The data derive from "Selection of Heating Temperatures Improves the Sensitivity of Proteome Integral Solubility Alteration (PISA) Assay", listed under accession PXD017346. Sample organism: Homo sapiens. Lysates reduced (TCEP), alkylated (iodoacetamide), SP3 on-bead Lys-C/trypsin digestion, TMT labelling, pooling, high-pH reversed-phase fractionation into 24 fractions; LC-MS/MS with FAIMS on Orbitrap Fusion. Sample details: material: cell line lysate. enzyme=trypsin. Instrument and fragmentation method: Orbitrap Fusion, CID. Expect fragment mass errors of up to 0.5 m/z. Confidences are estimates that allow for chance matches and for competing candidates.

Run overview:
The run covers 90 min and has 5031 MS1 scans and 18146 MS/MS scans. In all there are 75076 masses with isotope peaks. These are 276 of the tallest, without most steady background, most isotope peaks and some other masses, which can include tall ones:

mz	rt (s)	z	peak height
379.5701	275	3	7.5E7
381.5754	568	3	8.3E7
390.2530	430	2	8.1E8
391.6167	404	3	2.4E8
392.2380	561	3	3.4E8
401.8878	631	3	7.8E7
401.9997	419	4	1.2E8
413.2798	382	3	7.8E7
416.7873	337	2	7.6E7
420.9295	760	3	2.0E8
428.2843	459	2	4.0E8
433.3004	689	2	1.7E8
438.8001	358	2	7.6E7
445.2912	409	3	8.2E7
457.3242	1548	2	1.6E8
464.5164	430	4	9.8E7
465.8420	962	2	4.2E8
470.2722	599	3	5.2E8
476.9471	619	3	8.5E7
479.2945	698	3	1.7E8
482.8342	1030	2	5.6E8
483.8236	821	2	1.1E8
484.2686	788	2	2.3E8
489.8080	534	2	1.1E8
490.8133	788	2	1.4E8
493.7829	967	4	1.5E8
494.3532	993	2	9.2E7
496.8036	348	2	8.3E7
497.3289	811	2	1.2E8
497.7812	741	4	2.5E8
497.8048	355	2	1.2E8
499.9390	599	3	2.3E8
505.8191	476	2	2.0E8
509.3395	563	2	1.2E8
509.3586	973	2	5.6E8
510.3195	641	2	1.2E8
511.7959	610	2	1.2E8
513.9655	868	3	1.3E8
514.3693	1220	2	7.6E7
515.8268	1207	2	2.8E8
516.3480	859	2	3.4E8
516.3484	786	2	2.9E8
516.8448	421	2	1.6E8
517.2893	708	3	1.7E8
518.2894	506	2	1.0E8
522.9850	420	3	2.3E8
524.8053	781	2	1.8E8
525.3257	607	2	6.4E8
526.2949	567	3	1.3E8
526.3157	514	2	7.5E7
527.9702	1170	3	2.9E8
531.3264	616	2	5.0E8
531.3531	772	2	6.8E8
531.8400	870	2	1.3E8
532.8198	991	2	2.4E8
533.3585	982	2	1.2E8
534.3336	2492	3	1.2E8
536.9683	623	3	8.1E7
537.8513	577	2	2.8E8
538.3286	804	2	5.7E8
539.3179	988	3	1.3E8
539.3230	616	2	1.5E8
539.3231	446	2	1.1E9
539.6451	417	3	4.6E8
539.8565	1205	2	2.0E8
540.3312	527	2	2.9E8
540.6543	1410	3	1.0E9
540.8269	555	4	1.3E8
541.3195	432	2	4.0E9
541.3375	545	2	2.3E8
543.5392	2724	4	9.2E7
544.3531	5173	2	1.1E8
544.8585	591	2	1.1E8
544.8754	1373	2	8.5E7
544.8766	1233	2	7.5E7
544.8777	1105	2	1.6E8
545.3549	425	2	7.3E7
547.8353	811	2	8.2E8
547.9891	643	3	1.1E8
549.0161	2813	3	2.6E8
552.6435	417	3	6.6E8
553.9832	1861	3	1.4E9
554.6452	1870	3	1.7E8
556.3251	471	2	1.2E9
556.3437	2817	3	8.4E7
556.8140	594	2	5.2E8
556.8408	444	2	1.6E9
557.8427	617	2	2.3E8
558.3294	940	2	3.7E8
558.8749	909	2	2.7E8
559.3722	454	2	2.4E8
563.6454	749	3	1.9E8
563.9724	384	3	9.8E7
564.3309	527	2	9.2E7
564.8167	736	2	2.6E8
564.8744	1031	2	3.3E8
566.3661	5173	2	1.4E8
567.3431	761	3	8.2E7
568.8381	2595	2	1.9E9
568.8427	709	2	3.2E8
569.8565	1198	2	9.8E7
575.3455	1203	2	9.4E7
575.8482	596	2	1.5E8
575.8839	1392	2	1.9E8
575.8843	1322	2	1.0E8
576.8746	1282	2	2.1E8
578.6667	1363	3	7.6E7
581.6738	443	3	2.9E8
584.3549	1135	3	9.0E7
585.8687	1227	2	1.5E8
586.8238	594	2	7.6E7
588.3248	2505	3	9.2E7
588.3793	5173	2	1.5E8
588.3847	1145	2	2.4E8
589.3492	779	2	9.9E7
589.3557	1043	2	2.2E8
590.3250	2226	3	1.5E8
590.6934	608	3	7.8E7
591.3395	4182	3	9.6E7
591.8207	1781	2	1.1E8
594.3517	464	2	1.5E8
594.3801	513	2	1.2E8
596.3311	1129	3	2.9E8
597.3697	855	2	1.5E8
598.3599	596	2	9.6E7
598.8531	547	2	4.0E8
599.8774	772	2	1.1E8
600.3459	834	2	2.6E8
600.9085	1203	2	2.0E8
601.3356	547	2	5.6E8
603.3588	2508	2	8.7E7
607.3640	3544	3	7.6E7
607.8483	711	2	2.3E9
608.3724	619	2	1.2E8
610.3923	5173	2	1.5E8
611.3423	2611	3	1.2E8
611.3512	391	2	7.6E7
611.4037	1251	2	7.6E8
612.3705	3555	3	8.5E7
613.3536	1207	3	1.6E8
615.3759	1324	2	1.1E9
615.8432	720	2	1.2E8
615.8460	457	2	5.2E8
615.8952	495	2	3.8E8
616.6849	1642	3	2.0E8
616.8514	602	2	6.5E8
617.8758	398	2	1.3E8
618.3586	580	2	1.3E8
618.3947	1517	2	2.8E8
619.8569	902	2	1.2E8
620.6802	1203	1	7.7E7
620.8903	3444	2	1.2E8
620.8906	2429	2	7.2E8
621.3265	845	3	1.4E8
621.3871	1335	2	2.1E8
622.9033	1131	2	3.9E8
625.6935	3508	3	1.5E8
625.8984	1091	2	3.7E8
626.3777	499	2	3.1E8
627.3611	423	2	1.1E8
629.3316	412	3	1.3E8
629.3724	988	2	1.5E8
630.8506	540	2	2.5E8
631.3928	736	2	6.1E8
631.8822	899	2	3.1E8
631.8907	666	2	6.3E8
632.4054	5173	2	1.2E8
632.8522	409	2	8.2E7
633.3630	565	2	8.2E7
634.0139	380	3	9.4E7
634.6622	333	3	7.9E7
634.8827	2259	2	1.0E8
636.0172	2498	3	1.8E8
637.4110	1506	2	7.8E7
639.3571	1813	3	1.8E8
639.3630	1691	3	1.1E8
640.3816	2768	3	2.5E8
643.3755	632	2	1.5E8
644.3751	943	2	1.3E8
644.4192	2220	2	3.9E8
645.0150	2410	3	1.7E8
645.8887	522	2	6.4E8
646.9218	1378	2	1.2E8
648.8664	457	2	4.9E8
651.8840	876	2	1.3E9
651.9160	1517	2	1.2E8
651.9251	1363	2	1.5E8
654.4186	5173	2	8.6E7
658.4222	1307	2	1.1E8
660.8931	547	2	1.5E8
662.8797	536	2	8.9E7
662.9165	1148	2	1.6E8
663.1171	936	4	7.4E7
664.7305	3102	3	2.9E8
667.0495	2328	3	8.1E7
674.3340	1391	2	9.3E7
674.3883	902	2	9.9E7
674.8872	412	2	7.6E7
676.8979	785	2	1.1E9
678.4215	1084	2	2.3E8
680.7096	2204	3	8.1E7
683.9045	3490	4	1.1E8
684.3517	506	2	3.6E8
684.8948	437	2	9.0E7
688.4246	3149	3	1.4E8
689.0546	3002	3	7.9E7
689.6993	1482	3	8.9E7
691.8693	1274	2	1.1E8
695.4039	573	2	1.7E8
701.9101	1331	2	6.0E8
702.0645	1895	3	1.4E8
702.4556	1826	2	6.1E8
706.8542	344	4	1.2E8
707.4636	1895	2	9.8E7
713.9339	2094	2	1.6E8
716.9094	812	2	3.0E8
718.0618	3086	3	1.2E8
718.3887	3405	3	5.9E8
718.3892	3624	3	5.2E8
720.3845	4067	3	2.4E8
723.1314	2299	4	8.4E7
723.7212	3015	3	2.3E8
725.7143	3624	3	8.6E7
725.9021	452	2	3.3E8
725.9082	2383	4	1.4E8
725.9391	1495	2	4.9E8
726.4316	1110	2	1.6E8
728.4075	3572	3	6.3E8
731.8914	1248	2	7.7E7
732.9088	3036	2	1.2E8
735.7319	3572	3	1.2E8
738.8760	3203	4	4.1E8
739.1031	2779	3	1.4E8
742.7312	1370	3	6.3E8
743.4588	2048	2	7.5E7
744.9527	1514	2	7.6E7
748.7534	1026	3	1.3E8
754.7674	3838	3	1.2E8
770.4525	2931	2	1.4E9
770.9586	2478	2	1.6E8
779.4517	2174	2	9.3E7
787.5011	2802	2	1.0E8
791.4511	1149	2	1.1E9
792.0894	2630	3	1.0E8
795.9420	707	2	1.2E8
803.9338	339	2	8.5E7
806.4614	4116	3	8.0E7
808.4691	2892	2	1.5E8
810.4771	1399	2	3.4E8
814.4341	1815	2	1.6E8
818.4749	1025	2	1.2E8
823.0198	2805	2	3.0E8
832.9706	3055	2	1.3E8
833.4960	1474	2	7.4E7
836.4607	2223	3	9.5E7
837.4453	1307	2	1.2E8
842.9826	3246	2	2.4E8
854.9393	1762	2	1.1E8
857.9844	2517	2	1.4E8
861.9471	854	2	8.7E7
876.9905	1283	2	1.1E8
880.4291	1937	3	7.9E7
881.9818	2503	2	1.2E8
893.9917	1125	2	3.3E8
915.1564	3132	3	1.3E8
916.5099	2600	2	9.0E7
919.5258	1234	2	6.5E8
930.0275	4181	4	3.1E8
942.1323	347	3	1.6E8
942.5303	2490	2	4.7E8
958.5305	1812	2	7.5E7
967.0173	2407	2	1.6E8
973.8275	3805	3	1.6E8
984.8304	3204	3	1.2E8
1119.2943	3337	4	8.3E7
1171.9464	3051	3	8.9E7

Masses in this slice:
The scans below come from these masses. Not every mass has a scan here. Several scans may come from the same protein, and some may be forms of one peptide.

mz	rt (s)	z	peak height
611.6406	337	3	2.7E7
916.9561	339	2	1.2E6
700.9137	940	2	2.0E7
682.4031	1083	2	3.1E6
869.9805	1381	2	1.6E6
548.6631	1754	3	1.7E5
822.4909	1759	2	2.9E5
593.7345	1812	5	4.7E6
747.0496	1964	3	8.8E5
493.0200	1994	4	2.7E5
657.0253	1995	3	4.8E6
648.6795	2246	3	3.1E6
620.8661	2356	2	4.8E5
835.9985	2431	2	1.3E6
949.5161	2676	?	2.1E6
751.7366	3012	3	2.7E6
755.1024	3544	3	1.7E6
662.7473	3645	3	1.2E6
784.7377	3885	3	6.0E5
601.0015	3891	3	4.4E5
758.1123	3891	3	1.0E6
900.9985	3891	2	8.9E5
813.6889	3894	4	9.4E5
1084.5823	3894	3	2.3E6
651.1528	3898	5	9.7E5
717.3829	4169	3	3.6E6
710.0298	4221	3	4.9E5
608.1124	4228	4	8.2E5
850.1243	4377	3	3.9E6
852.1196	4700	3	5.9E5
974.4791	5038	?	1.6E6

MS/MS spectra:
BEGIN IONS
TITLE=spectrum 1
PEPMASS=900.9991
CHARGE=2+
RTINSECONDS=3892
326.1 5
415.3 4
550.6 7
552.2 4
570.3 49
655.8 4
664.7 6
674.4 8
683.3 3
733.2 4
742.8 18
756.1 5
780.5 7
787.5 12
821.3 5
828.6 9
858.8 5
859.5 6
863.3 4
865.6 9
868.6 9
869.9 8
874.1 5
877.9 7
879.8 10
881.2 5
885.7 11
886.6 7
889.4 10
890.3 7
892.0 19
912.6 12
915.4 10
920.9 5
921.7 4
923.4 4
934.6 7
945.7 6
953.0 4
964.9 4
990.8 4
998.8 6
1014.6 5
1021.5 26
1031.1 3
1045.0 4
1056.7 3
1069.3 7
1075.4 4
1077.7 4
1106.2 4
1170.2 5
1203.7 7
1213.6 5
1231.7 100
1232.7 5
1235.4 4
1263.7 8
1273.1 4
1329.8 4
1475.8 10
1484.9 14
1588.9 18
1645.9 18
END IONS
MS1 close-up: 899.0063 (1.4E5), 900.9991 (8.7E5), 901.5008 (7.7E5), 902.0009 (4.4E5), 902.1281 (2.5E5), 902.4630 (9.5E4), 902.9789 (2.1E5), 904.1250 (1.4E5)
Explained peaks: 326.1 -> y3, 552.2 -> y5-H2O, 570.3 -> y5, 674.4 -> b4, 683.3 -> y6, 742.8 -> y13++, 780.5 -> y7, 787.5 -> b5, 892.0 -> prec-H2O++, 934.6 -> b6, 1014.6 -> y9, 1021.5 -> b7, 1203.7 -> a9, 1213.6 -> b9-H2O, 1231.7 -> b9, 1232.7 -> b9 iso1, 1475.8 -> b11, 1484.9 -> y13, 1588.9 -> b12, 1645.9 -> b13
Likeliest peptide: (tmt)-SPPYIFSPIPFLGH (confidence 99%)
Protein: Lanosterol 14-alpha demethylase (CYP51A1, Q16850)

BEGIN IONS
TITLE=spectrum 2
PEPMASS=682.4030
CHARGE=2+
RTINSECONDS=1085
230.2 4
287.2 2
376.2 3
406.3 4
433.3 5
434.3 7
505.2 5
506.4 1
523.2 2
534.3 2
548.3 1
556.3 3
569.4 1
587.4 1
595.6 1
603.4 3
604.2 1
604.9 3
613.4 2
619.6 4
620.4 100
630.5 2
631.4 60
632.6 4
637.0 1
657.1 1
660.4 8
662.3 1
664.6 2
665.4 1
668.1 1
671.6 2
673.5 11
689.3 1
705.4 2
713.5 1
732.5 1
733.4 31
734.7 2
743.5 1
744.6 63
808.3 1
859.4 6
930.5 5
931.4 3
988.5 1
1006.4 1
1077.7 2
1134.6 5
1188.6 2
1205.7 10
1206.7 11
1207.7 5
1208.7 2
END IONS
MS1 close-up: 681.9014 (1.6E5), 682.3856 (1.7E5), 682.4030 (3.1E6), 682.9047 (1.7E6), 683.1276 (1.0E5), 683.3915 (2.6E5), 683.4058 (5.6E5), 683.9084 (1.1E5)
Explained peaks: 287.2 -> b1, 376.2 -> y1, 406.3 -> a2, 433.3 -> y2, 434.3 -> b2, 505.2 -> b3, 506.4 -> b3 iso1, 534.3 -> y3, 620.4 -> b4, 631.4 -> y4, 632.6 -> y4 iso1, 673.5 -> prec-H2O++, 705.4 -> a5, 733.4 -> b5, 744.6 -> y5, 859.4 -> y6, 930.5 -> y7, 931.4 -> b7
Likeliest peptide: (tmt)-GFADIPTGK(tmt) (confidence 99%)
Protein: Centromere protein F (CENPF, P49454)

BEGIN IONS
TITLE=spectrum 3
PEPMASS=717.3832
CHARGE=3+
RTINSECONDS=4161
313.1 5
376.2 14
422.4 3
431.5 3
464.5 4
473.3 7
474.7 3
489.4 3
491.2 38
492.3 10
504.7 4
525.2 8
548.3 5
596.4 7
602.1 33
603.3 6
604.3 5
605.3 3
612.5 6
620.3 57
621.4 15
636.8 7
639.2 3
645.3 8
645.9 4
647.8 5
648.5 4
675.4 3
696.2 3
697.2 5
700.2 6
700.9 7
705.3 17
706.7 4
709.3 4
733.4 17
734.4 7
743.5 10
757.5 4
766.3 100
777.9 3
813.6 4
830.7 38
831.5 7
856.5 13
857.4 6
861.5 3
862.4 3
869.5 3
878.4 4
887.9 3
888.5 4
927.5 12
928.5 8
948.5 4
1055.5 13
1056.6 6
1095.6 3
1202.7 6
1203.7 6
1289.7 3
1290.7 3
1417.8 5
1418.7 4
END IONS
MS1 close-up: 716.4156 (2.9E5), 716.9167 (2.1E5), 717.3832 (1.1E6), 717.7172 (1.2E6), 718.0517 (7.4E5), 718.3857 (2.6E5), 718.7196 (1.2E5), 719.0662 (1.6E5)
Explained peaks: 376.2 -> y1, 473.3 -> y2-H2O, 474.7 -> y6++, 491.2 -> y2, 492.3 -> y2 iso1, 525.2 -> b5, 548.3 -> y7++, 596.4 -> b6, 602.1 -> b11++, 612.5 -> y8++, 620.3 -> y3, 621.4 -> y3 iso1, 645.3 -> b12++, 647.8 -> y9++, 709.3 -> b13++, 733.4 -> y4, 734.4 -> y4 iso1, 743.5 -> b7, 766.3 -> b14++, 777.9 -> y11++, 813.6 -> y12++, 830.7 -> b15++, 856.5 -> b8, 857.4 -> b8 iso1, 861.5 -> y5, 887.9 -> b16++, 927.5 -> b9, 928.5 -> b9 iso1, 948.5 -> y6, 1055.5 -> b10, 1056.6 -> b10 iso1, 1095.6 -> y7, 1202.7 -> b11, 1289.7 -> b12, 1290.7 -> b12 iso1, 1417.8 -> b13, 1418.7 -> b13 iso1
Likeliest peptide: NPALEAFLAQFSQLEDK(tmt) (confidence 99%)
Protein: Torsin-1A-interacting protein 2 (TOR1AIP2, Q8NFQ8)

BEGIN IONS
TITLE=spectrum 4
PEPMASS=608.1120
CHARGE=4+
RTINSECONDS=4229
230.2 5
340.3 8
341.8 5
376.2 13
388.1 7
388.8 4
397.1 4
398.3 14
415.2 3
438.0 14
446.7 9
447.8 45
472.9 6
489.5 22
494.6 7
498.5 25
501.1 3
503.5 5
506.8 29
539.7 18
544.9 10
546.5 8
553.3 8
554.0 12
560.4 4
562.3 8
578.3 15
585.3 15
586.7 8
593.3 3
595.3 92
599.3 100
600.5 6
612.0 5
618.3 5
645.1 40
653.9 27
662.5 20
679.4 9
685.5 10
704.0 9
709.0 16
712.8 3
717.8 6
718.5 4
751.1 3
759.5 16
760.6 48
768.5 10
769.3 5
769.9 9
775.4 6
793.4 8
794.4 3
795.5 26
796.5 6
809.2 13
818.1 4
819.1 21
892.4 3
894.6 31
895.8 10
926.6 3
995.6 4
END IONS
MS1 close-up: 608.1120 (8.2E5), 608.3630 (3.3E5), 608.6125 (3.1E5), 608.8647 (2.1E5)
Explained peaks: 340.3 -> y4++, 376.2 -> y1, 398.3 -> b5++, 446.7 -> y6++, 447.8 -> b6++, 498.5 -> b7++, 554.0 -> y8++, 578.3 -> y3, 585.3 -> b3, 595.3 -> y9-H2O++, 612.0 -> b9++, 653.9 -> y10++, 662.5 -> b10++, 679.4 -> y4, 704.0 -> b11-H2O++, 709.0 -> y11-H2O++, 717.8 -> y11++, 759.5 -> y12-H2O++, 760.6 -> b12-H2O++, 768.5 -> y12++, 769.9 -> b12++, 775.4 -> y5-H2O, 793.4 -> y5, 794.4 -> y5 iso1, 795.5 -> b5, 796.5 -> b5 iso1, 818.1 -> y13++, 819.1 -> b13++, 892.4 -> y6, 894.6 -> b6, 926.6 -> b15++, 995.6 -> b7
Likeliest peptide: (tmt)-LLEPLVTQVTTLVNTN(deam)SK(tmt) (confidence 95%)
Protein: Catenin alpha-1 (CTNNA1, P35221)

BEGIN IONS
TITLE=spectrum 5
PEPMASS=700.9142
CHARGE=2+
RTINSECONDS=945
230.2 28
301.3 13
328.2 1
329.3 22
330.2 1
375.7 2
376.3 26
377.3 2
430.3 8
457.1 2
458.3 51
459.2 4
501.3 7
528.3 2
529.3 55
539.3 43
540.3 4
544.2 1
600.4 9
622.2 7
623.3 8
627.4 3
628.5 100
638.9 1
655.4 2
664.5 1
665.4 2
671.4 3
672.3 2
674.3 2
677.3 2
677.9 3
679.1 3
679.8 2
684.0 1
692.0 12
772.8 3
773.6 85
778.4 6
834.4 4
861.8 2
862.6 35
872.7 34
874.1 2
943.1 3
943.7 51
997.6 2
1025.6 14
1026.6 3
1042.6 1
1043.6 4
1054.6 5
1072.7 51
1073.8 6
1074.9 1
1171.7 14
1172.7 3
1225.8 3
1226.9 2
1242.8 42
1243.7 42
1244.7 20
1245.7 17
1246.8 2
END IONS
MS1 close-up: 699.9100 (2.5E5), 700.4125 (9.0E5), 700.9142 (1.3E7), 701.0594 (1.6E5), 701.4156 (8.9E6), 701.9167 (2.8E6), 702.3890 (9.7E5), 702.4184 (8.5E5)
Explained peaks: 301.3 -> a1, 329.3 -> b1, 376.3 -> y1, 377.3 -> y1 iso1, 430.3 -> a2, 458.3 -> b2, 459.2 -> b2 iso1, 501.3 -> a3, 529.3 -> b3, 539.3 -> y2, 540.3 -> y2 iso1, 600.4 -> a4, 628.5 -> b4, 671.4 -> a5, 692.0 -> prec-H2O++, 773.6 -> y4, 862.6 -> b6, 872.7 -> y5, 943.7 -> y6, 997.6 -> a7, 1025.6 -> b7, 1026.6 -> b7 iso1, 1054.6 -> y7-H2O, 1072.7 -> y7, 1073.8 -> y7 iso1
Likeliest peptide: (tmt)-VEAVAYYK(tmt) (confidence 99%)
Protein: Small glutamine-rich tetratricopeptide repeat-containing protein alpha (SGTA, O43765)

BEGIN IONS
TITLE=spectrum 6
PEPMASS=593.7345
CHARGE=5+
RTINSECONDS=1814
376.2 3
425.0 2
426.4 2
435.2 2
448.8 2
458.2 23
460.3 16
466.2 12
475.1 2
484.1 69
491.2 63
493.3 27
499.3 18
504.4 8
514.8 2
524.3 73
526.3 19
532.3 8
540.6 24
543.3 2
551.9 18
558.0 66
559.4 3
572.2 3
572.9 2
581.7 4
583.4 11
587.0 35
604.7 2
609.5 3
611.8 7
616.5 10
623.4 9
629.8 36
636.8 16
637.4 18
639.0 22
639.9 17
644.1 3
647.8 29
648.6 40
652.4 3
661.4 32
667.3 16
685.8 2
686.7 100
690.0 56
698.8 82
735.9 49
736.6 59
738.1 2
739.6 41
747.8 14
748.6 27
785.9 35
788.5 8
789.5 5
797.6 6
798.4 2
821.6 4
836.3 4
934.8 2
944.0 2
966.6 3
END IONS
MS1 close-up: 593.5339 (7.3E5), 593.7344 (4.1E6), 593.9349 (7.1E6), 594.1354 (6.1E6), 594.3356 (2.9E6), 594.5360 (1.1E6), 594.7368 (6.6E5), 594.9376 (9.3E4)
Explained peaks: 376.2 -> y1, 499.3 -> b2, 504.4 -> y2, 514.8 -> b7++, 540.6 -> y7++, 636.8 -> b9++, 686.7 -> b10++, 735.9 -> b11++, 747.8 -> y11++, 785.9 -> b12++, 788.5 -> y12-H2O++ or b19+++, 797.6 -> y12++, 966.6 -> y6
Likeliest peptide: (tmt)-RIEESAIDEVVVTNTIPHEVQK(tmt) (confidence 99%)
Protein: Phosphoribosyl pyrophosphate synthase-associated protein 2 (PRPSAP2, O60256)

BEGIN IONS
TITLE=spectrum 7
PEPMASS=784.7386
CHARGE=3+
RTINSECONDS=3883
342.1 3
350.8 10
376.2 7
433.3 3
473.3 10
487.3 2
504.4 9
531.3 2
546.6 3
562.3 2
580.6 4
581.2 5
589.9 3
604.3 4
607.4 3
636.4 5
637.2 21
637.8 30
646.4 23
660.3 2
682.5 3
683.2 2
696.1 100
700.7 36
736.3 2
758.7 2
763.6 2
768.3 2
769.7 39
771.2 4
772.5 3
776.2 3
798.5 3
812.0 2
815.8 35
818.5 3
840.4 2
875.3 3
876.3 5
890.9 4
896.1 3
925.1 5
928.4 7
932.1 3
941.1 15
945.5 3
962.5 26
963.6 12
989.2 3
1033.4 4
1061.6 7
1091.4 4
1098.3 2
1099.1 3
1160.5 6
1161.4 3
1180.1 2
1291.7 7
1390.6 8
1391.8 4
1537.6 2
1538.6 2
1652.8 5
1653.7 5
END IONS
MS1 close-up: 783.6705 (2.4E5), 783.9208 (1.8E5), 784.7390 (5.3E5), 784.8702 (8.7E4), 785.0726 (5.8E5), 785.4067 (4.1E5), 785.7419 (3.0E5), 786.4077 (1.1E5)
Explained peaks: 350.8 -> y4++, 376.2 -> y1, 504.4 -> y2, 531.3 -> y7++, 589.9 -> b7++, 637.2 -> b8-H2O++, 646.4 -> b8++, 682.5 -> y4-H2O, 696.1 -> b9++, 700.7 -> y4, 769.7 -> b10++, 798.5 -> y5-NH3, 815.8 -> y5, 925.1 -> b13++, 928.4 -> b5, 962.5 -> y6, 963.6 -> y6 iso1, 1061.6 -> y7, 1091.4 -> b6, 1160.5 -> b7-H2O, 1161.4 -> b7-H2O iso1, 1291.7 -> b8, 1390.6 -> b9, 1537.6 -> b10, 1538.6 -> b10 iso1, 1652.8 -> b11, 1653.7 -> b11 iso1
Likeliest peptide: (tmt)-EDC(cam)FFYSLVFDPVQK(tmt) (confidence 99%)
Protein: Metastasis-associated protein MTA2 (MTA2, O94776)

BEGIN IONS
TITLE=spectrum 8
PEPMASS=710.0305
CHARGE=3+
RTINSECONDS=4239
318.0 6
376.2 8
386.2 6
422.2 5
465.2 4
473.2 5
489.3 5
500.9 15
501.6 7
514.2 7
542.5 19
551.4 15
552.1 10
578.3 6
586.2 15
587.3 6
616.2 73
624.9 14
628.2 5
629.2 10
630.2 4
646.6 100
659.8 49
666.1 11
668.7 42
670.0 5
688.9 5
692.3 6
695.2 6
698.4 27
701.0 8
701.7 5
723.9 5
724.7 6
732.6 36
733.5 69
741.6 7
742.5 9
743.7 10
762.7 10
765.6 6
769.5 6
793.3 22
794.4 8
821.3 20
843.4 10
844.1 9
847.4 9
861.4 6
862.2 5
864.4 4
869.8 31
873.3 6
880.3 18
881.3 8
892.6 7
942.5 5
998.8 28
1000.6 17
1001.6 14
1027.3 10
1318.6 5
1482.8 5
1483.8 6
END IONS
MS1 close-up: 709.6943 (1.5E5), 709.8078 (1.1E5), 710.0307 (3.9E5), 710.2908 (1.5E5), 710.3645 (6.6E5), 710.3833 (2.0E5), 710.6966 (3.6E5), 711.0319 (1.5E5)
Explained peaks: 386.2 -> b2, 473.2 -> b3, 500.9 -> b8++, 542.5 -> b9-H2O++, 551.4 -> b9++, 586.2 -> b4, 587.3 -> b4 iso1, 616.2 -> b10-H2O++, 624.9 -> b10++, 628.2 -> y5-H2O, 629.2 -> y5-NH3, 630.2 -> y5-NH3 iso1, 646.6 -> y5, 659.8 -> b11-H2O++, 668.7 -> b11++, 793.3 -> y6, 794.4 -> y6 iso1, 880.3 -> y7, 881.3 -> y7 iso1, 998.8 -> b16++, 1000.6 -> b8, 1001.6 -> b8 iso1, 1027.3 -> y8, 1482.8 -> b12
Likeliest peptide: (tmt)-GVSLPLGFTFSFPC(cam)QQN (confidence 99%)
Protein: Hexokinase-2 (HK2, P52789)

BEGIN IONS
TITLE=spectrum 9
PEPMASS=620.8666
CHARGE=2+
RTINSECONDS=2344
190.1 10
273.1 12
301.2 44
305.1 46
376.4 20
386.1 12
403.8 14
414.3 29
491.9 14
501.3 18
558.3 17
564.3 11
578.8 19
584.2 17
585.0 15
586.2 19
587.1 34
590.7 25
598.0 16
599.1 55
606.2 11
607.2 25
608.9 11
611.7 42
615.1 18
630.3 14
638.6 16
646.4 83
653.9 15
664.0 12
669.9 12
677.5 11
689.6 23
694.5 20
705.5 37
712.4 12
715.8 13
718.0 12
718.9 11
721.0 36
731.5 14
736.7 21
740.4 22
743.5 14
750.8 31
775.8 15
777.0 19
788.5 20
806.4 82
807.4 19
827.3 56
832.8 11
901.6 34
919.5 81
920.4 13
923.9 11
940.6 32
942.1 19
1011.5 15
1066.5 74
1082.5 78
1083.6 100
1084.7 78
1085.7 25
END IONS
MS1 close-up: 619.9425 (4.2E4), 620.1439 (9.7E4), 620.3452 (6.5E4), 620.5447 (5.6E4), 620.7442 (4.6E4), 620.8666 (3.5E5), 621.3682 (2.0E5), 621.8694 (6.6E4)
Explained peaks: 301.2 -> b1, 414.3 -> b2, 501.3 -> b3, 558.3 -> b4, 611.7 -> prec-H2O++, 705.5 -> b5, 740.4 -> y6, 788.5 -> b6-H2O, 806.4 -> b6, 807.4 -> b6 iso1, 827.3 -> y7, 901.6 -> b7-H2O, 919.5 -> b7, 920.4 -> b7 iso1, 940.6 -> y8, 1066.5 -> b8
Likeliest peptide: (tmt)-ALSGFTIFR (confidence 99%)
Protein: Glutamate-rich WD repeat-containing protein 1 (GRWD1, Q9BQ67)

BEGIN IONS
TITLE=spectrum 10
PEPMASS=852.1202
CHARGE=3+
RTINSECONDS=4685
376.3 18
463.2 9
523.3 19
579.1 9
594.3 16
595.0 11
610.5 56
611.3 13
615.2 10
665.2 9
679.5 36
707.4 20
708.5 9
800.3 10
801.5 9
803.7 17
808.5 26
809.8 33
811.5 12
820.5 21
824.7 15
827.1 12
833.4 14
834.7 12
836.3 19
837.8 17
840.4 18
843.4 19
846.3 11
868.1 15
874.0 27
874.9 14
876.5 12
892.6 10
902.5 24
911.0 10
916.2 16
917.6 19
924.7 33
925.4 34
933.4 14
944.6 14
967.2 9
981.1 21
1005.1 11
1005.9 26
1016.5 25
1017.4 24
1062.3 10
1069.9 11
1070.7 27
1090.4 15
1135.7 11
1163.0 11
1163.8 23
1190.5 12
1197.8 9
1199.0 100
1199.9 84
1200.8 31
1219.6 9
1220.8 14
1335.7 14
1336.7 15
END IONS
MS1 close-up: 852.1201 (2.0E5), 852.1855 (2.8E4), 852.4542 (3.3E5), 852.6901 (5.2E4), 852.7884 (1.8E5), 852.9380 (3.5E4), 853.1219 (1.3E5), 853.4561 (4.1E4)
Explained peaks: no ion series assigned
Likeliest peptide: unidentified

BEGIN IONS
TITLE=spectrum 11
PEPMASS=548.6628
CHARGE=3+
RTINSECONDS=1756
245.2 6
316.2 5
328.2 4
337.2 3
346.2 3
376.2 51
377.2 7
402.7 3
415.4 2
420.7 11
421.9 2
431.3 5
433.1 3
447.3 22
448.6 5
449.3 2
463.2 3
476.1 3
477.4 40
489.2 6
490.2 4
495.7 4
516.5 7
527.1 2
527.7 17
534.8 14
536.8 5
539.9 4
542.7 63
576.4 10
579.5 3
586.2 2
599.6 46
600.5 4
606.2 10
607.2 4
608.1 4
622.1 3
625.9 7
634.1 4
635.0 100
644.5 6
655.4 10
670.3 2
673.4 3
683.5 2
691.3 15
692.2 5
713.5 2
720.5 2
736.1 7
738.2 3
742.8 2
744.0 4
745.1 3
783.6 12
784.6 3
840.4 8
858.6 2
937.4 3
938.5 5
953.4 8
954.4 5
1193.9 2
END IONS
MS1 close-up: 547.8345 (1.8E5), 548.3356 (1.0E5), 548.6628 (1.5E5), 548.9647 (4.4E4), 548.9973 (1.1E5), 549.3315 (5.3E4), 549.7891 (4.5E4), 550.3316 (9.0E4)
Explained peaks: 376.2 -> y1, 377.2 -> y1 iso1, 402.7 -> y5++, 420.7 -> b6++, 431.3 -> y6++, 447.3 -> y2, 477.4 -> b7++, 534.8 -> b8++, 542.7 -> prec-H2O+++, 576.4 -> y3, 599.6 -> b9++, 635.0 -> b10++, 655.4 -> b4, 673.4 -> y4-H2O, 691.3 -> y4, 692.2 -> y4 iso1, 783.6 -> b5, 784.6 -> b5 iso1, 840.4 -> b6, 953.4 -> b7, 954.4 -> b7 iso1
Likeliest peptide: (tmt)-AQLLQGLDEAK(tmt) (confidence 99%)
Protein: Centromere protein F (CENPF, P49454)

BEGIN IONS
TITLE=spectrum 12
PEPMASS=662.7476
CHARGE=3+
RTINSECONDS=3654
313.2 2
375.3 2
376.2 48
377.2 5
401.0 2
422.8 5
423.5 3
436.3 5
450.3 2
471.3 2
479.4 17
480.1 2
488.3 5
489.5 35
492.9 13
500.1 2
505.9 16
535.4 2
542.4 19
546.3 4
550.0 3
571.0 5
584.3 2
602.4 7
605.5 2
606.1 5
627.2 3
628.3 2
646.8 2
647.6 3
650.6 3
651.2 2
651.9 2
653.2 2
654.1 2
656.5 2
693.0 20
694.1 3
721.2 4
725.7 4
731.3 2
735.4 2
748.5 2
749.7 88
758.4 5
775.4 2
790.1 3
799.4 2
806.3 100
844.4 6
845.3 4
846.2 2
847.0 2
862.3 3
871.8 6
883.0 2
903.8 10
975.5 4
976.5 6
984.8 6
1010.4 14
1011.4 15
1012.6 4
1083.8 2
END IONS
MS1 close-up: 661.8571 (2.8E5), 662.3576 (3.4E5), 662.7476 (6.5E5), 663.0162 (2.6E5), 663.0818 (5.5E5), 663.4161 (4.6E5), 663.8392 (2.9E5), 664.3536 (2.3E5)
Explained peaks: 376.2 -> y1, 377.2 -> y1 iso1, 436.3 -> b7++, 489.5 -> y2, 492.9 -> b8++ or y7-H2O++, 542.4 -> b9++, 571.0 -> b10++, 602.4 -> y3, 693.0 -> b12++, 749.7 -> b13++, 806.3 -> b14++, 871.8 -> b7, 903.8 -> y6, 984.8 -> b8, 1083.8 -> b9
Likeliest peptide: (tmt)-SVTAGIIIVGDEILK(tmt) (confidence 99%)
Protein: FAD synthase (FLAD1, Q8NFF5)

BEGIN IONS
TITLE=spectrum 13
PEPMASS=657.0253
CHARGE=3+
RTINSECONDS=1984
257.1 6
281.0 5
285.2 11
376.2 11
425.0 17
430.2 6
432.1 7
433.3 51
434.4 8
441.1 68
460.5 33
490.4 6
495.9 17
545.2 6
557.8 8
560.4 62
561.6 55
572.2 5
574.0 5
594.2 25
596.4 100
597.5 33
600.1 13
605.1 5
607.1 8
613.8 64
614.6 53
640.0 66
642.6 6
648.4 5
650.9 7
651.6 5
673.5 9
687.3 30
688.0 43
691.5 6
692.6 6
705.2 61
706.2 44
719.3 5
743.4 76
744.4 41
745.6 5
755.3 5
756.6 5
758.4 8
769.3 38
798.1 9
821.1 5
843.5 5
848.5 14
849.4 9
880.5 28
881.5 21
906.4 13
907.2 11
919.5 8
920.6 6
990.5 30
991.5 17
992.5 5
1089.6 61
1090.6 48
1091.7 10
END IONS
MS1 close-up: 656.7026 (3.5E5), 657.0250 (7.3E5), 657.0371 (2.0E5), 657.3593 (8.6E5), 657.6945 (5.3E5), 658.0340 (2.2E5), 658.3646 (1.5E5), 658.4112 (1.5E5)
Explained peaks: 376.2 -> y1, 430.2 -> a2, 433.3 -> y2, 434.4 -> y2 iso1, 460.5 -> b6++, 490.4 -> y6++, 495.9 -> b7++, 545.2 -> b8++, 596.4 -> y3, 597.5 -> y3 iso1, 613.8 -> b9++, 687.3 -> b10++, 719.3 -> b4, 743.4 -> y4, 744.4 -> y4 iso1, 756.6 -> y11++, 769.3 -> b11++, 821.1 -> y12++, 848.5 -> b5, 849.4 -> b5 iso1, 880.5 -> y5, 919.5 -> b6, 990.5 -> b7, 991.5 -> b7 iso1, 1089.6 -> b8, 1090.6 -> b8 iso1
Likeliest peptide: (tmt)-VENFEAAVHFYGK(tmt) (confidence 99%)
Protein: Small glutamine-rich tetratricopeptide repeat-containing protein alpha (SGTA, O43765)

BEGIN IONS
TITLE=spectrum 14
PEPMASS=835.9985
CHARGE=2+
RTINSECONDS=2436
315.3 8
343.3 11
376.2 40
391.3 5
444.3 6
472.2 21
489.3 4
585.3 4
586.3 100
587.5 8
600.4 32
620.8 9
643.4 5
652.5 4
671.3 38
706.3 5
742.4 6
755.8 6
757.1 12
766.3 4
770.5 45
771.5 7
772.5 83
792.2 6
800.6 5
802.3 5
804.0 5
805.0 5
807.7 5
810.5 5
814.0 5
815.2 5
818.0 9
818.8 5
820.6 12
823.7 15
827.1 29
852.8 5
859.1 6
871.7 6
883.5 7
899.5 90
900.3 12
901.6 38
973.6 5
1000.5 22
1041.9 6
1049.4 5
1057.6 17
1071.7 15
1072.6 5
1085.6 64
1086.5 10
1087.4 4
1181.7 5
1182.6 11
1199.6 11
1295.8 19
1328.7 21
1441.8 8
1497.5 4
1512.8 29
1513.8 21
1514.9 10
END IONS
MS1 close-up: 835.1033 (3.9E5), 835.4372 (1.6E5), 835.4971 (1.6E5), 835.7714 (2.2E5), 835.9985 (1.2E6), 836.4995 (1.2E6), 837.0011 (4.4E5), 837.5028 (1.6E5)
Explained peaks: 315.3 -> a1, 343.3 -> b1, 376.2 -> y1, 444.3 -> a2, 472.2 -> b2, 489.3 -> y2, 586.3 -> y3, 587.5 -> y3 iso1, 600.4 -> b3, 643.4 -> a4, 671.3 -> b4, 742.4 -> a5, 770.5 -> b5, 771.5 -> b5 iso1, 772.5 -> y4, 827.1 -> prec-H2O++, 883.5 -> y5-H2O, 899.5 -> b6, 900.3 -> b6 iso1, 901.6 -> y5, 1000.5 -> y6, 1057.6 -> a7, 1071.7 -> y7, 1072.6 -> y7 iso1, 1085.6 -> b7, 1086.5 -> b7 iso1, 1181.7 -> y8-H2O, 1182.6 -> b8, 1199.6 -> y8, 1295.8 -> b9, 1328.7 -> y9
Likeliest peptide: (tmt)-LEQAVEWPLK(tmt) (confidence 99%)
Protein: ATPase family gene 2 protein homolog A (AFG2A, Q8NB90)

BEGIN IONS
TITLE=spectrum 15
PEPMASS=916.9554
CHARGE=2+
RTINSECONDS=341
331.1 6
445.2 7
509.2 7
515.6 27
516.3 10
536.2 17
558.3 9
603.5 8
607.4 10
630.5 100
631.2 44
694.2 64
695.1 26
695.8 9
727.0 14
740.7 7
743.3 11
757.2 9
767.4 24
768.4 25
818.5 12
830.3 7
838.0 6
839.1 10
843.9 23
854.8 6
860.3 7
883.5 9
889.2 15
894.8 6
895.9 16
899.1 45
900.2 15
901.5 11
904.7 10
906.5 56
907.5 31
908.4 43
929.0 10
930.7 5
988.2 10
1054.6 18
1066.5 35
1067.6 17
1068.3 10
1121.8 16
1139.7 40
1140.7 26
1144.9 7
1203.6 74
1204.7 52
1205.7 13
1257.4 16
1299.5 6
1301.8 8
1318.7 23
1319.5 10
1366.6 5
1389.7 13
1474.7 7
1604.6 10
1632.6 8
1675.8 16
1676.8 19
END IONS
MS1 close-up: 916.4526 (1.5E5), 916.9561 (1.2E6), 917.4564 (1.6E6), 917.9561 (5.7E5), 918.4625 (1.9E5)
Explained peaks: 331.1 -> b1, 536.2 -> y2, 607.4 -> y3, 630.5 -> b4, 694.2 -> y4, 695.1 -> y4 iso1, 767.4 -> b5, 906.5 -> y6, 907.5 -> y6 iso1, 908.4 -> prec-H2O++, 1066.5 -> y7, 1067.6 -> y7 iso1, 1139.7 -> b8, 1140.7 -> b8 iso1, 1203.6 -> y8, 1204.7 -> y8 iso1, 1318.7 -> y9, 1319.5 -> y9 iso1, 1389.7 -> y10
Likeliest peptide: (tmt)-TIADHC(cam)PDSAC(cam)K(tmt) (confidence 99%)
Protein: Catenin alpha-1 (CTNNA1, P35221)

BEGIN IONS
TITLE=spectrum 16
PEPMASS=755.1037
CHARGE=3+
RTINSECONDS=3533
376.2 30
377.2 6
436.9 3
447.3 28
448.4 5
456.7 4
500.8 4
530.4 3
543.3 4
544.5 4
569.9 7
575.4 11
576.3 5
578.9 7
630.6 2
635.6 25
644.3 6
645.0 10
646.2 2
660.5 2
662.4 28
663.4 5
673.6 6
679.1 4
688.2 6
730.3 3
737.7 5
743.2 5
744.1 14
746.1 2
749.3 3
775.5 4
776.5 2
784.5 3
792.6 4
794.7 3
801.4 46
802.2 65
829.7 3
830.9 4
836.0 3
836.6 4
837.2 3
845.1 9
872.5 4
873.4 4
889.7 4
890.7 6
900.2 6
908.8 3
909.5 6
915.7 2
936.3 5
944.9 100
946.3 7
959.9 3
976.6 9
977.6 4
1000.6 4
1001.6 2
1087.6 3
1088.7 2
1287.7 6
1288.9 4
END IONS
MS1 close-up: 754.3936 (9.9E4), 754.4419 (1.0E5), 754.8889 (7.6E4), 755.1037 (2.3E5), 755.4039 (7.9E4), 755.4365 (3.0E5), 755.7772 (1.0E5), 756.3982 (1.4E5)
Explained peaks: 376.2 -> y1, 377.2 -> y1 iso1, 447.3 -> y2, 448.4 -> y2 iso1, 543.3 -> b3, 575.4 -> y3, 576.3 -> y3 iso1, 635.6 -> b10-H2O++, 662.4 -> y4, 663.4 -> y4 iso1, 744.1 -> y12-H2O++, 775.5 -> y5, 776.5 -> y5 iso1, 801.4 -> b13++, 845.1 -> b14++, 944.9 -> b16++, 976.6 -> y7, 977.6 -> y7 iso1, 1000.6 -> b7, 1001.6 -> b7 iso1, 1087.6 -> b8, 1287.7 -> b10, 1288.9 -> b10 iso1
Likeliest peptide: (tmt)-SLITDLQSSISNLSQAK(tmt) (confidence 99%)
Protein: Nuclear mitotic apparatus protein 1 (NUMA1, Q14980)

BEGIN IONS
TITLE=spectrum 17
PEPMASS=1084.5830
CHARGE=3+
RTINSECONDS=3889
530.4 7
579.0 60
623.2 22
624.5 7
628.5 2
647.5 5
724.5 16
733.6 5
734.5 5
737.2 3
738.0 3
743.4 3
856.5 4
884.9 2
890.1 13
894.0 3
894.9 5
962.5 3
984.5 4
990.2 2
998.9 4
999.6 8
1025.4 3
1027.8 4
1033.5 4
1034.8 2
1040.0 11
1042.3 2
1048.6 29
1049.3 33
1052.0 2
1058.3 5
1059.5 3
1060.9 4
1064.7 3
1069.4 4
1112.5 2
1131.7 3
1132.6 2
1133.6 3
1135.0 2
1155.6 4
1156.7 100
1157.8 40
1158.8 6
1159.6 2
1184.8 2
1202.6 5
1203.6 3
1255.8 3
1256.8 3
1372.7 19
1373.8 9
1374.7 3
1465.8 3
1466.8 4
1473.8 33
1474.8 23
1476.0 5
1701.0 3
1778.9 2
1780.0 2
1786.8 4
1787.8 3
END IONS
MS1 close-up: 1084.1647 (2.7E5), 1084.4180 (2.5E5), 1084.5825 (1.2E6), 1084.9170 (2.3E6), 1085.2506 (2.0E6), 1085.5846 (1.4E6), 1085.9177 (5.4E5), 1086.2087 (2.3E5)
Explained peaks: 530.4 -> y8++, 579.0 -> y9++, 628.5 -> y10++, 647.5 -> y4, 724.5 -> y12-H2O++, 733.6 -> y12++, 734.5 -> y5, 743.4 -> b5, 856.5 -> b6, 890.1 -> y15++, 894.0 -> b15++, 962.5 -> y7, 984.5 -> b7, 1040.0 -> b18-H2O++ or b18-NH3++, 1048.6 -> b18++, 1156.7 -> y9, 1157.8 -> y9 iso1, 1202.6 -> b9, 1203.6 -> b9 iso1, 1255.8 -> y10, 1256.8 -> y10 iso1, 1372.7 -> b11, 1373.8 -> b11 iso1, 1465.8 -> y12, 1473.8 -> b12, 1474.8 -> b12 iso1, 1778.9 -> y15, 1780.0 -> y15 iso1, 1786.8 -> b15, 1787.8 -> b15 iso1
Likeliest peptide: (tmt)-EAEALLQSMGLTPESPIVPPPMSPSSK(tmt) (confidence 99%)
Protein: Isoform 2B of Cytoplasmic dynein 1 intermediate chain 2 (DYNC1I2, Q13409-2)

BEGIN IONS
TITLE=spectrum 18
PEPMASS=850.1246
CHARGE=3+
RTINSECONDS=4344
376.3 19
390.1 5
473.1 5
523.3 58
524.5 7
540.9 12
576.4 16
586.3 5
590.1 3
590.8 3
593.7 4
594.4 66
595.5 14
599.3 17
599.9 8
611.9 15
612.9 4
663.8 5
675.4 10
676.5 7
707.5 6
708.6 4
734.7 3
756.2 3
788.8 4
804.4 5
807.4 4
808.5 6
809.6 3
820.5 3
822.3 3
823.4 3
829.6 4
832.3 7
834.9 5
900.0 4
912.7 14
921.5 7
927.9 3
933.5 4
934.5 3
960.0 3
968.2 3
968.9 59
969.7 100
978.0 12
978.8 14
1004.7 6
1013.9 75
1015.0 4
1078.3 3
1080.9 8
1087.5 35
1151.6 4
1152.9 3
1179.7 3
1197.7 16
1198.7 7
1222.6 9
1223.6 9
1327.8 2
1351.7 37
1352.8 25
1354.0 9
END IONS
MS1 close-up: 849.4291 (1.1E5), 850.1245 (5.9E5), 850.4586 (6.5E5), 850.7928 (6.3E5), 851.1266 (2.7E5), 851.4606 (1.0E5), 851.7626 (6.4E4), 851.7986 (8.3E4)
Explained peaks: 376.3 -> y1, 523.3 -> y2, 524.5 -> y2 iso1, 540.9 -> b6++, 576.4 -> y3-H2O, 594.4 -> y3, 595.5 -> y3 iso1, 599.3 -> y8++, 611.9 -> b8++, 663.8 -> y9++, 820.5 -> b4, 912.7 -> b13-H2O++ or y14-H2O++, 933.5 -> b5, 968.9 -> b14-H2O++, 978.0 -> b14++, 1013.9 -> b15++, 1087.5 -> b16++, 1151.6 -> b7, 1197.7 -> y8, 1198.7 -> y8 iso1, 1222.6 -> b8, 1223.6 -> b8 iso1, 1351.7 -> b9, 1352.8 -> b9 iso1
Likeliest peptide: (tmt)-WQYLLM(ox)AAEPYETIAFK(tmt) (confidence 99%)
Protein: Splicing factor 3A subunit 2 (SF3A2, Q15428)

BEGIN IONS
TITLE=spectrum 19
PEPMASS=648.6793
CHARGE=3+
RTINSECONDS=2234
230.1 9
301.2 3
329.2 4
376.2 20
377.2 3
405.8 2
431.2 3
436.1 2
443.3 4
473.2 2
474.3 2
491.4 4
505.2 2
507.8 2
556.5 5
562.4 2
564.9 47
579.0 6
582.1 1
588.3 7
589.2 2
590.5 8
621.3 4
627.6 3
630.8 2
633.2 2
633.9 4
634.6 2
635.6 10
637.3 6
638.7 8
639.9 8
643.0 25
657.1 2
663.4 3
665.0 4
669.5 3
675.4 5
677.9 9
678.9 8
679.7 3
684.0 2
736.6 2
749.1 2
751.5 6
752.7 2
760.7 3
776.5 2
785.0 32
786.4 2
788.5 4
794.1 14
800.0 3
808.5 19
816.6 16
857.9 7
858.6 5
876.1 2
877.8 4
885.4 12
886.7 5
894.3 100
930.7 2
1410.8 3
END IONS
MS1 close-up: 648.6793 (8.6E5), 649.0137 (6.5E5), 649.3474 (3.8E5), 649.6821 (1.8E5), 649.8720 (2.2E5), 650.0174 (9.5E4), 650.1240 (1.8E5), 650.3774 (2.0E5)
Explained peaks: no ion series assigned
Likeliest peptide: unidentified

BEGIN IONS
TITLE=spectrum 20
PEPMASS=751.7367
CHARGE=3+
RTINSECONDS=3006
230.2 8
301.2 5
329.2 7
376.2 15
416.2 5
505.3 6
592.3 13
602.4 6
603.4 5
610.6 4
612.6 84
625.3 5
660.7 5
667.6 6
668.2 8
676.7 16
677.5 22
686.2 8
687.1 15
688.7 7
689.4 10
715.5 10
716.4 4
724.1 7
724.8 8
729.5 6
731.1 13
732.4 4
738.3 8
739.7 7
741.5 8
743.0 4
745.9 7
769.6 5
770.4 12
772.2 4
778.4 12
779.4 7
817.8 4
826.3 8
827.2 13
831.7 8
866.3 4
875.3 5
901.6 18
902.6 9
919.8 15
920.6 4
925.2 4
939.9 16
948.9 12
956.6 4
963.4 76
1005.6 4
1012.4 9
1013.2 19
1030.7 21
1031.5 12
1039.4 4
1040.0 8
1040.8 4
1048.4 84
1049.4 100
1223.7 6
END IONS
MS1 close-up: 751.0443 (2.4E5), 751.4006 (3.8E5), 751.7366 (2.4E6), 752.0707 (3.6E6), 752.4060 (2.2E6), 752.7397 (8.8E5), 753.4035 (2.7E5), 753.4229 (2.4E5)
Explained peaks: no ion series assigned
Likeliest peptide: none found

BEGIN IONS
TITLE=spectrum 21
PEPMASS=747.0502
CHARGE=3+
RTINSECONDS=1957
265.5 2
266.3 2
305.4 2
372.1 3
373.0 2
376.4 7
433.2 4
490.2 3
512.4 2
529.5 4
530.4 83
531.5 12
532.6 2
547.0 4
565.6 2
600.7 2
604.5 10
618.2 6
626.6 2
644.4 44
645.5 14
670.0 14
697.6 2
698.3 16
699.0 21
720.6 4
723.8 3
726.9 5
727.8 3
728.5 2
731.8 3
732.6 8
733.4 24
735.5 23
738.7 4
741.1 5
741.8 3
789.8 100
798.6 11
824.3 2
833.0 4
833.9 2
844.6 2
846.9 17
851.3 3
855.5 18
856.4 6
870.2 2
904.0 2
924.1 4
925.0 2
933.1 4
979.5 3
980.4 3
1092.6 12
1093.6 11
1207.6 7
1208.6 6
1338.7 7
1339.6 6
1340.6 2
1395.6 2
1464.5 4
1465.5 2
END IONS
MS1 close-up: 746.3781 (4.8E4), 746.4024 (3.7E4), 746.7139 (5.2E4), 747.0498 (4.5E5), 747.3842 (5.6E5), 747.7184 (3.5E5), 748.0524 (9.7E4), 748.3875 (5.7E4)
Explained peaks: 376.4 -> y1, 433.2 -> y2, 512.4 -> y3-H2O, 530.4 -> y3, 531.5 -> y3 iso1, 604.5 -> b8++, 644.4 -> y4, 645.5 -> y4 iso1, 670.0 -> b9++, 698.3 -> b10++, 789.8 -> b12-H2O++, 798.6 -> b12++, 844.6 -> y6, 846.9 -> b13-H2O++ or b13-NH3++, 855.5 -> b13++, 904.0 -> b14++, 979.5 -> b6, 1092.6 -> b7, 1207.6 -> b8, 1208.6 -> b8 iso1, 1338.7 -> b9, 1339.6 -> b9 iso1, 1395.6 -> b10
Likeliest peptide: (tmt)-TEFDQEIDMGSLNPGK(tmt) (confidence 99%)
Protein: Hexokinase-2 (HK2, P52789)

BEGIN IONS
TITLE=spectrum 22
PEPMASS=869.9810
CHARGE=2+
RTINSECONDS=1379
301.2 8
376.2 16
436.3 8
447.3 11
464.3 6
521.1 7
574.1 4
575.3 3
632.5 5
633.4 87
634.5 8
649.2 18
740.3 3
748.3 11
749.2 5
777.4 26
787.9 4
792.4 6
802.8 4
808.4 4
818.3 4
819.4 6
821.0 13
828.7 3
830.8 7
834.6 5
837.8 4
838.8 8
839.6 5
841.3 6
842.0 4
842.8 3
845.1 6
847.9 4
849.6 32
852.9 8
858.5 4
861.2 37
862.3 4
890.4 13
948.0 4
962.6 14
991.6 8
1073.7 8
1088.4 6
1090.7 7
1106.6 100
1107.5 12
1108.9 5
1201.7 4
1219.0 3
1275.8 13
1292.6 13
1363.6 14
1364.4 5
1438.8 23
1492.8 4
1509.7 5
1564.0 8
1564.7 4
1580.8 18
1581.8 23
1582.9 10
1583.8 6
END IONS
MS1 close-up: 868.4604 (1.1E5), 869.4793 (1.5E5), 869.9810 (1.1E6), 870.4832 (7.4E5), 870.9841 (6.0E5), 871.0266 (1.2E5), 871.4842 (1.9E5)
Explained peaks: 301.2 -> b1, 376.2 -> y1, 436.3 -> a2, 447.3 -> y2, 464.3 -> b2, 633.4 -> y3, 634.5 -> y3 iso1, 649.2 -> b4, 748.3 -> y4, 749.2 -> y4 iso1, 777.4 -> b5, 849.6 -> y5, 861.2 -> prec-H2O++, 890.4 -> b6, 962.6 -> y6, 991.6 -> b7, 1073.7 -> y7-NH3, 1090.7 -> y7, 1106.6 -> b8, 1107.5 -> b8 iso1, 1201.7 -> y8-NH3, 1275.8 -> y9, 1292.6 -> b9, 1363.6 -> b10, 1438.8 -> y10
Likeliest peptide: (tmt)-AYGQQLTDWAK(tmt) (confidence 99%)
Protein: Protein kinase C and casein kinase substrate in neurons protein 1 (PACSIN1, Q9BY11)

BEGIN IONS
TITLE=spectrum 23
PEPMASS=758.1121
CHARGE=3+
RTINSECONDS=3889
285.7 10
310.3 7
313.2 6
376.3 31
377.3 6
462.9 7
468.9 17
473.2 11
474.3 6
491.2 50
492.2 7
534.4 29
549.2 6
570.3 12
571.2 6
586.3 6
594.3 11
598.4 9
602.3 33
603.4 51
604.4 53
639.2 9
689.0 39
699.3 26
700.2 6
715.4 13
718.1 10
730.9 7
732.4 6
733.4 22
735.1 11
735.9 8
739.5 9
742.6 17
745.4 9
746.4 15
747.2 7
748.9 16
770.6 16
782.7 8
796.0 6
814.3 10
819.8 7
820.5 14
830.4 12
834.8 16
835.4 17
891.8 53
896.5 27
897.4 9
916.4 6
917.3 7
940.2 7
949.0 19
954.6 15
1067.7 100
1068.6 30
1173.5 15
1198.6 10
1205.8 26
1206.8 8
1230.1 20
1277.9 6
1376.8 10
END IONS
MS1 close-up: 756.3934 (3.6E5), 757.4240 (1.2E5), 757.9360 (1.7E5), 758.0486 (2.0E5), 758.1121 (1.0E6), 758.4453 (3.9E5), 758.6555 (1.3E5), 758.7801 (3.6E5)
Explained peaks: 376.3 -> y1, 377.3 -> y1 iso1, 491.2 -> y2, 492.2 -> y2 iso1, 534.4 -> b8++, 586.3 -> b3, 603.4 -> y8++, 604.4 -> y3, 699.3 -> b4, 700.2 -> b4 iso1, 715.4 -> y4-H2O, 733.4 -> y4, 770.6 -> b12++, 891.8 -> b14++, 896.5 -> y5, 897.4 -> y5 iso1, 940.2 -> b15-H2O++, 954.6 -> b7, 1067.7 -> b8, 1068.6 -> b8 iso1, 1205.8 -> y8, 1206.8 -> y8 iso1, 1277.9 -> b10, 1376.8 -> b11
Likeliest peptide: (tmt)-ELNLPTGIPIVYELDK(tmt) (confidence 99%)
Protein: Phosphoglycerate mutase 1 (PGAM1, P18669) (or a close relative)

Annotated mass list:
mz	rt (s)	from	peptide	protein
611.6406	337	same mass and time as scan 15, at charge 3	(tmt)-TIADHC(cam)PDSAC(cam)K(tmt)	CTNNA1
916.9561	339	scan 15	(tmt)-TIADHC(cam)PDSAC(cam)K(tmt)	CTNNA1
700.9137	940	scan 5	(tmt)-VEAVAYYK(tmt)	SGTA
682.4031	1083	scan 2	(tmt)-GFADIPTGK(tmt)	CENPF
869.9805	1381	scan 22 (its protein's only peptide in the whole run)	(tmt)-AYGQQLTDWAK(tmt)	PACSIN1 (rests on one peptide)
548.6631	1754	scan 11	(tmt)-AQLLQGLDEAK(tmt)	CENPF
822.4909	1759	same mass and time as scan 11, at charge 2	(tmt)-AQLLQGLDEAK(tmt)	CENPF
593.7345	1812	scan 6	(tmt)-RIEESAIDEVVVTNTIPHEVQK(tmt)	PRPSAP2
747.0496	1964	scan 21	(tmt)-TEFDQEIDMGSLNPGK(tmt)	HK2
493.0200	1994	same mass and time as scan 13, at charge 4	(tmt)-VENFEAAVHFYGK(tmt)	SGTA
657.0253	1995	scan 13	(tmt)-VENFEAAVHFYGK(tmt)	SGTA
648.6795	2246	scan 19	unassigned	-
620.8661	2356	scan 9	(tmt)-ALSGFTIFR	GRWD1
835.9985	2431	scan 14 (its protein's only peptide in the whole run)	(tmt)-LEQAVEWPLK(tmt)	AFG2A (rests on one peptide)
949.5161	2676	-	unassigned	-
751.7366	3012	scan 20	unassigned	-
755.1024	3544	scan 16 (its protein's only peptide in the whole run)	(tmt)-SLITDLQSSISNLSQAK(tmt)	NUMA1 (rests on one peptide)
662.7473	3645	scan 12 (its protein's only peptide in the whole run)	(tmt)-SVTAGIIIVGDEILK(tmt)	FLAD1 (rests on one peptide)
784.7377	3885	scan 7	(tmt)-EDC(cam)FFYSLVFDPVQK(tmt)	MTA2
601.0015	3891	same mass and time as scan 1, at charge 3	(tmt)-SPPYIFSPIPFLGH	CYP51A1
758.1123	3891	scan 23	(tmt)-ELNLPTGIPIVYELDK(tmt)	PGAM1 (or a close relative)
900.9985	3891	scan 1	(tmt)-SPPYIFSPIPFLGH	CYP51A1
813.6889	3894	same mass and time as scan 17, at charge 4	(tmt)-EAEALLQSMGLTPESPIVPPPMSPSSK(tmt)	DYNC1I2
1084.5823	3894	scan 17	(tmt)-EAEALLQSMGLTPESPIVPPPMSPSSK(tmt)	DYNC1I2
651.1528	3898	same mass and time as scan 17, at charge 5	(tmt)-EAEALLQSMGLTPESPIVPPPMSPSSK(tmt)	DYNC1I2
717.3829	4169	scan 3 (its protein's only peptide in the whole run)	NPALEAFLAQFSQLEDK(tmt)	TOR1AIP2 (rests on one peptide)
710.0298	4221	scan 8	(tmt)-GVSLPLGFTFSFPC(cam)QQN	HK2
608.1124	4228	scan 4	(tmt)-LLEPLVTQVTTLVNTN(deam)SK(tmt)	CTNNA1
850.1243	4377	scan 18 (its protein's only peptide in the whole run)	(tmt)-WQYLLM(ox)AAEPYETIAFK(tmt)	SF3A2 (rests on one peptide)
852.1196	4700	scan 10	unassigned	-
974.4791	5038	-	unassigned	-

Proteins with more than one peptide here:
- Scans 2 and 11: 2 peptides of Centromere protein F (CENPF, P49454). These scans cover residues 2483-2493 and 2988-2996 of its 3114 residues.
- Scans 4 and 15: 2 peptides of Catenin alpha-1 (CTNNA1, P35221). These scans cover residues 28-45 and 762-773 of its 906 residues.
- Scans 5 and 13: 2 peptides of Small glutamine-rich tetratricopeptide repeat-containing protein alpha (SGTA, O43765). These scans cover residues 104-116 and 176-183 of its 313 residues.
- Scans 8 and 21: 2 peptides of Hexokinase-2 (HK2, P52789). These scans cover residues 275-290 and 593-609 of its 917 residues.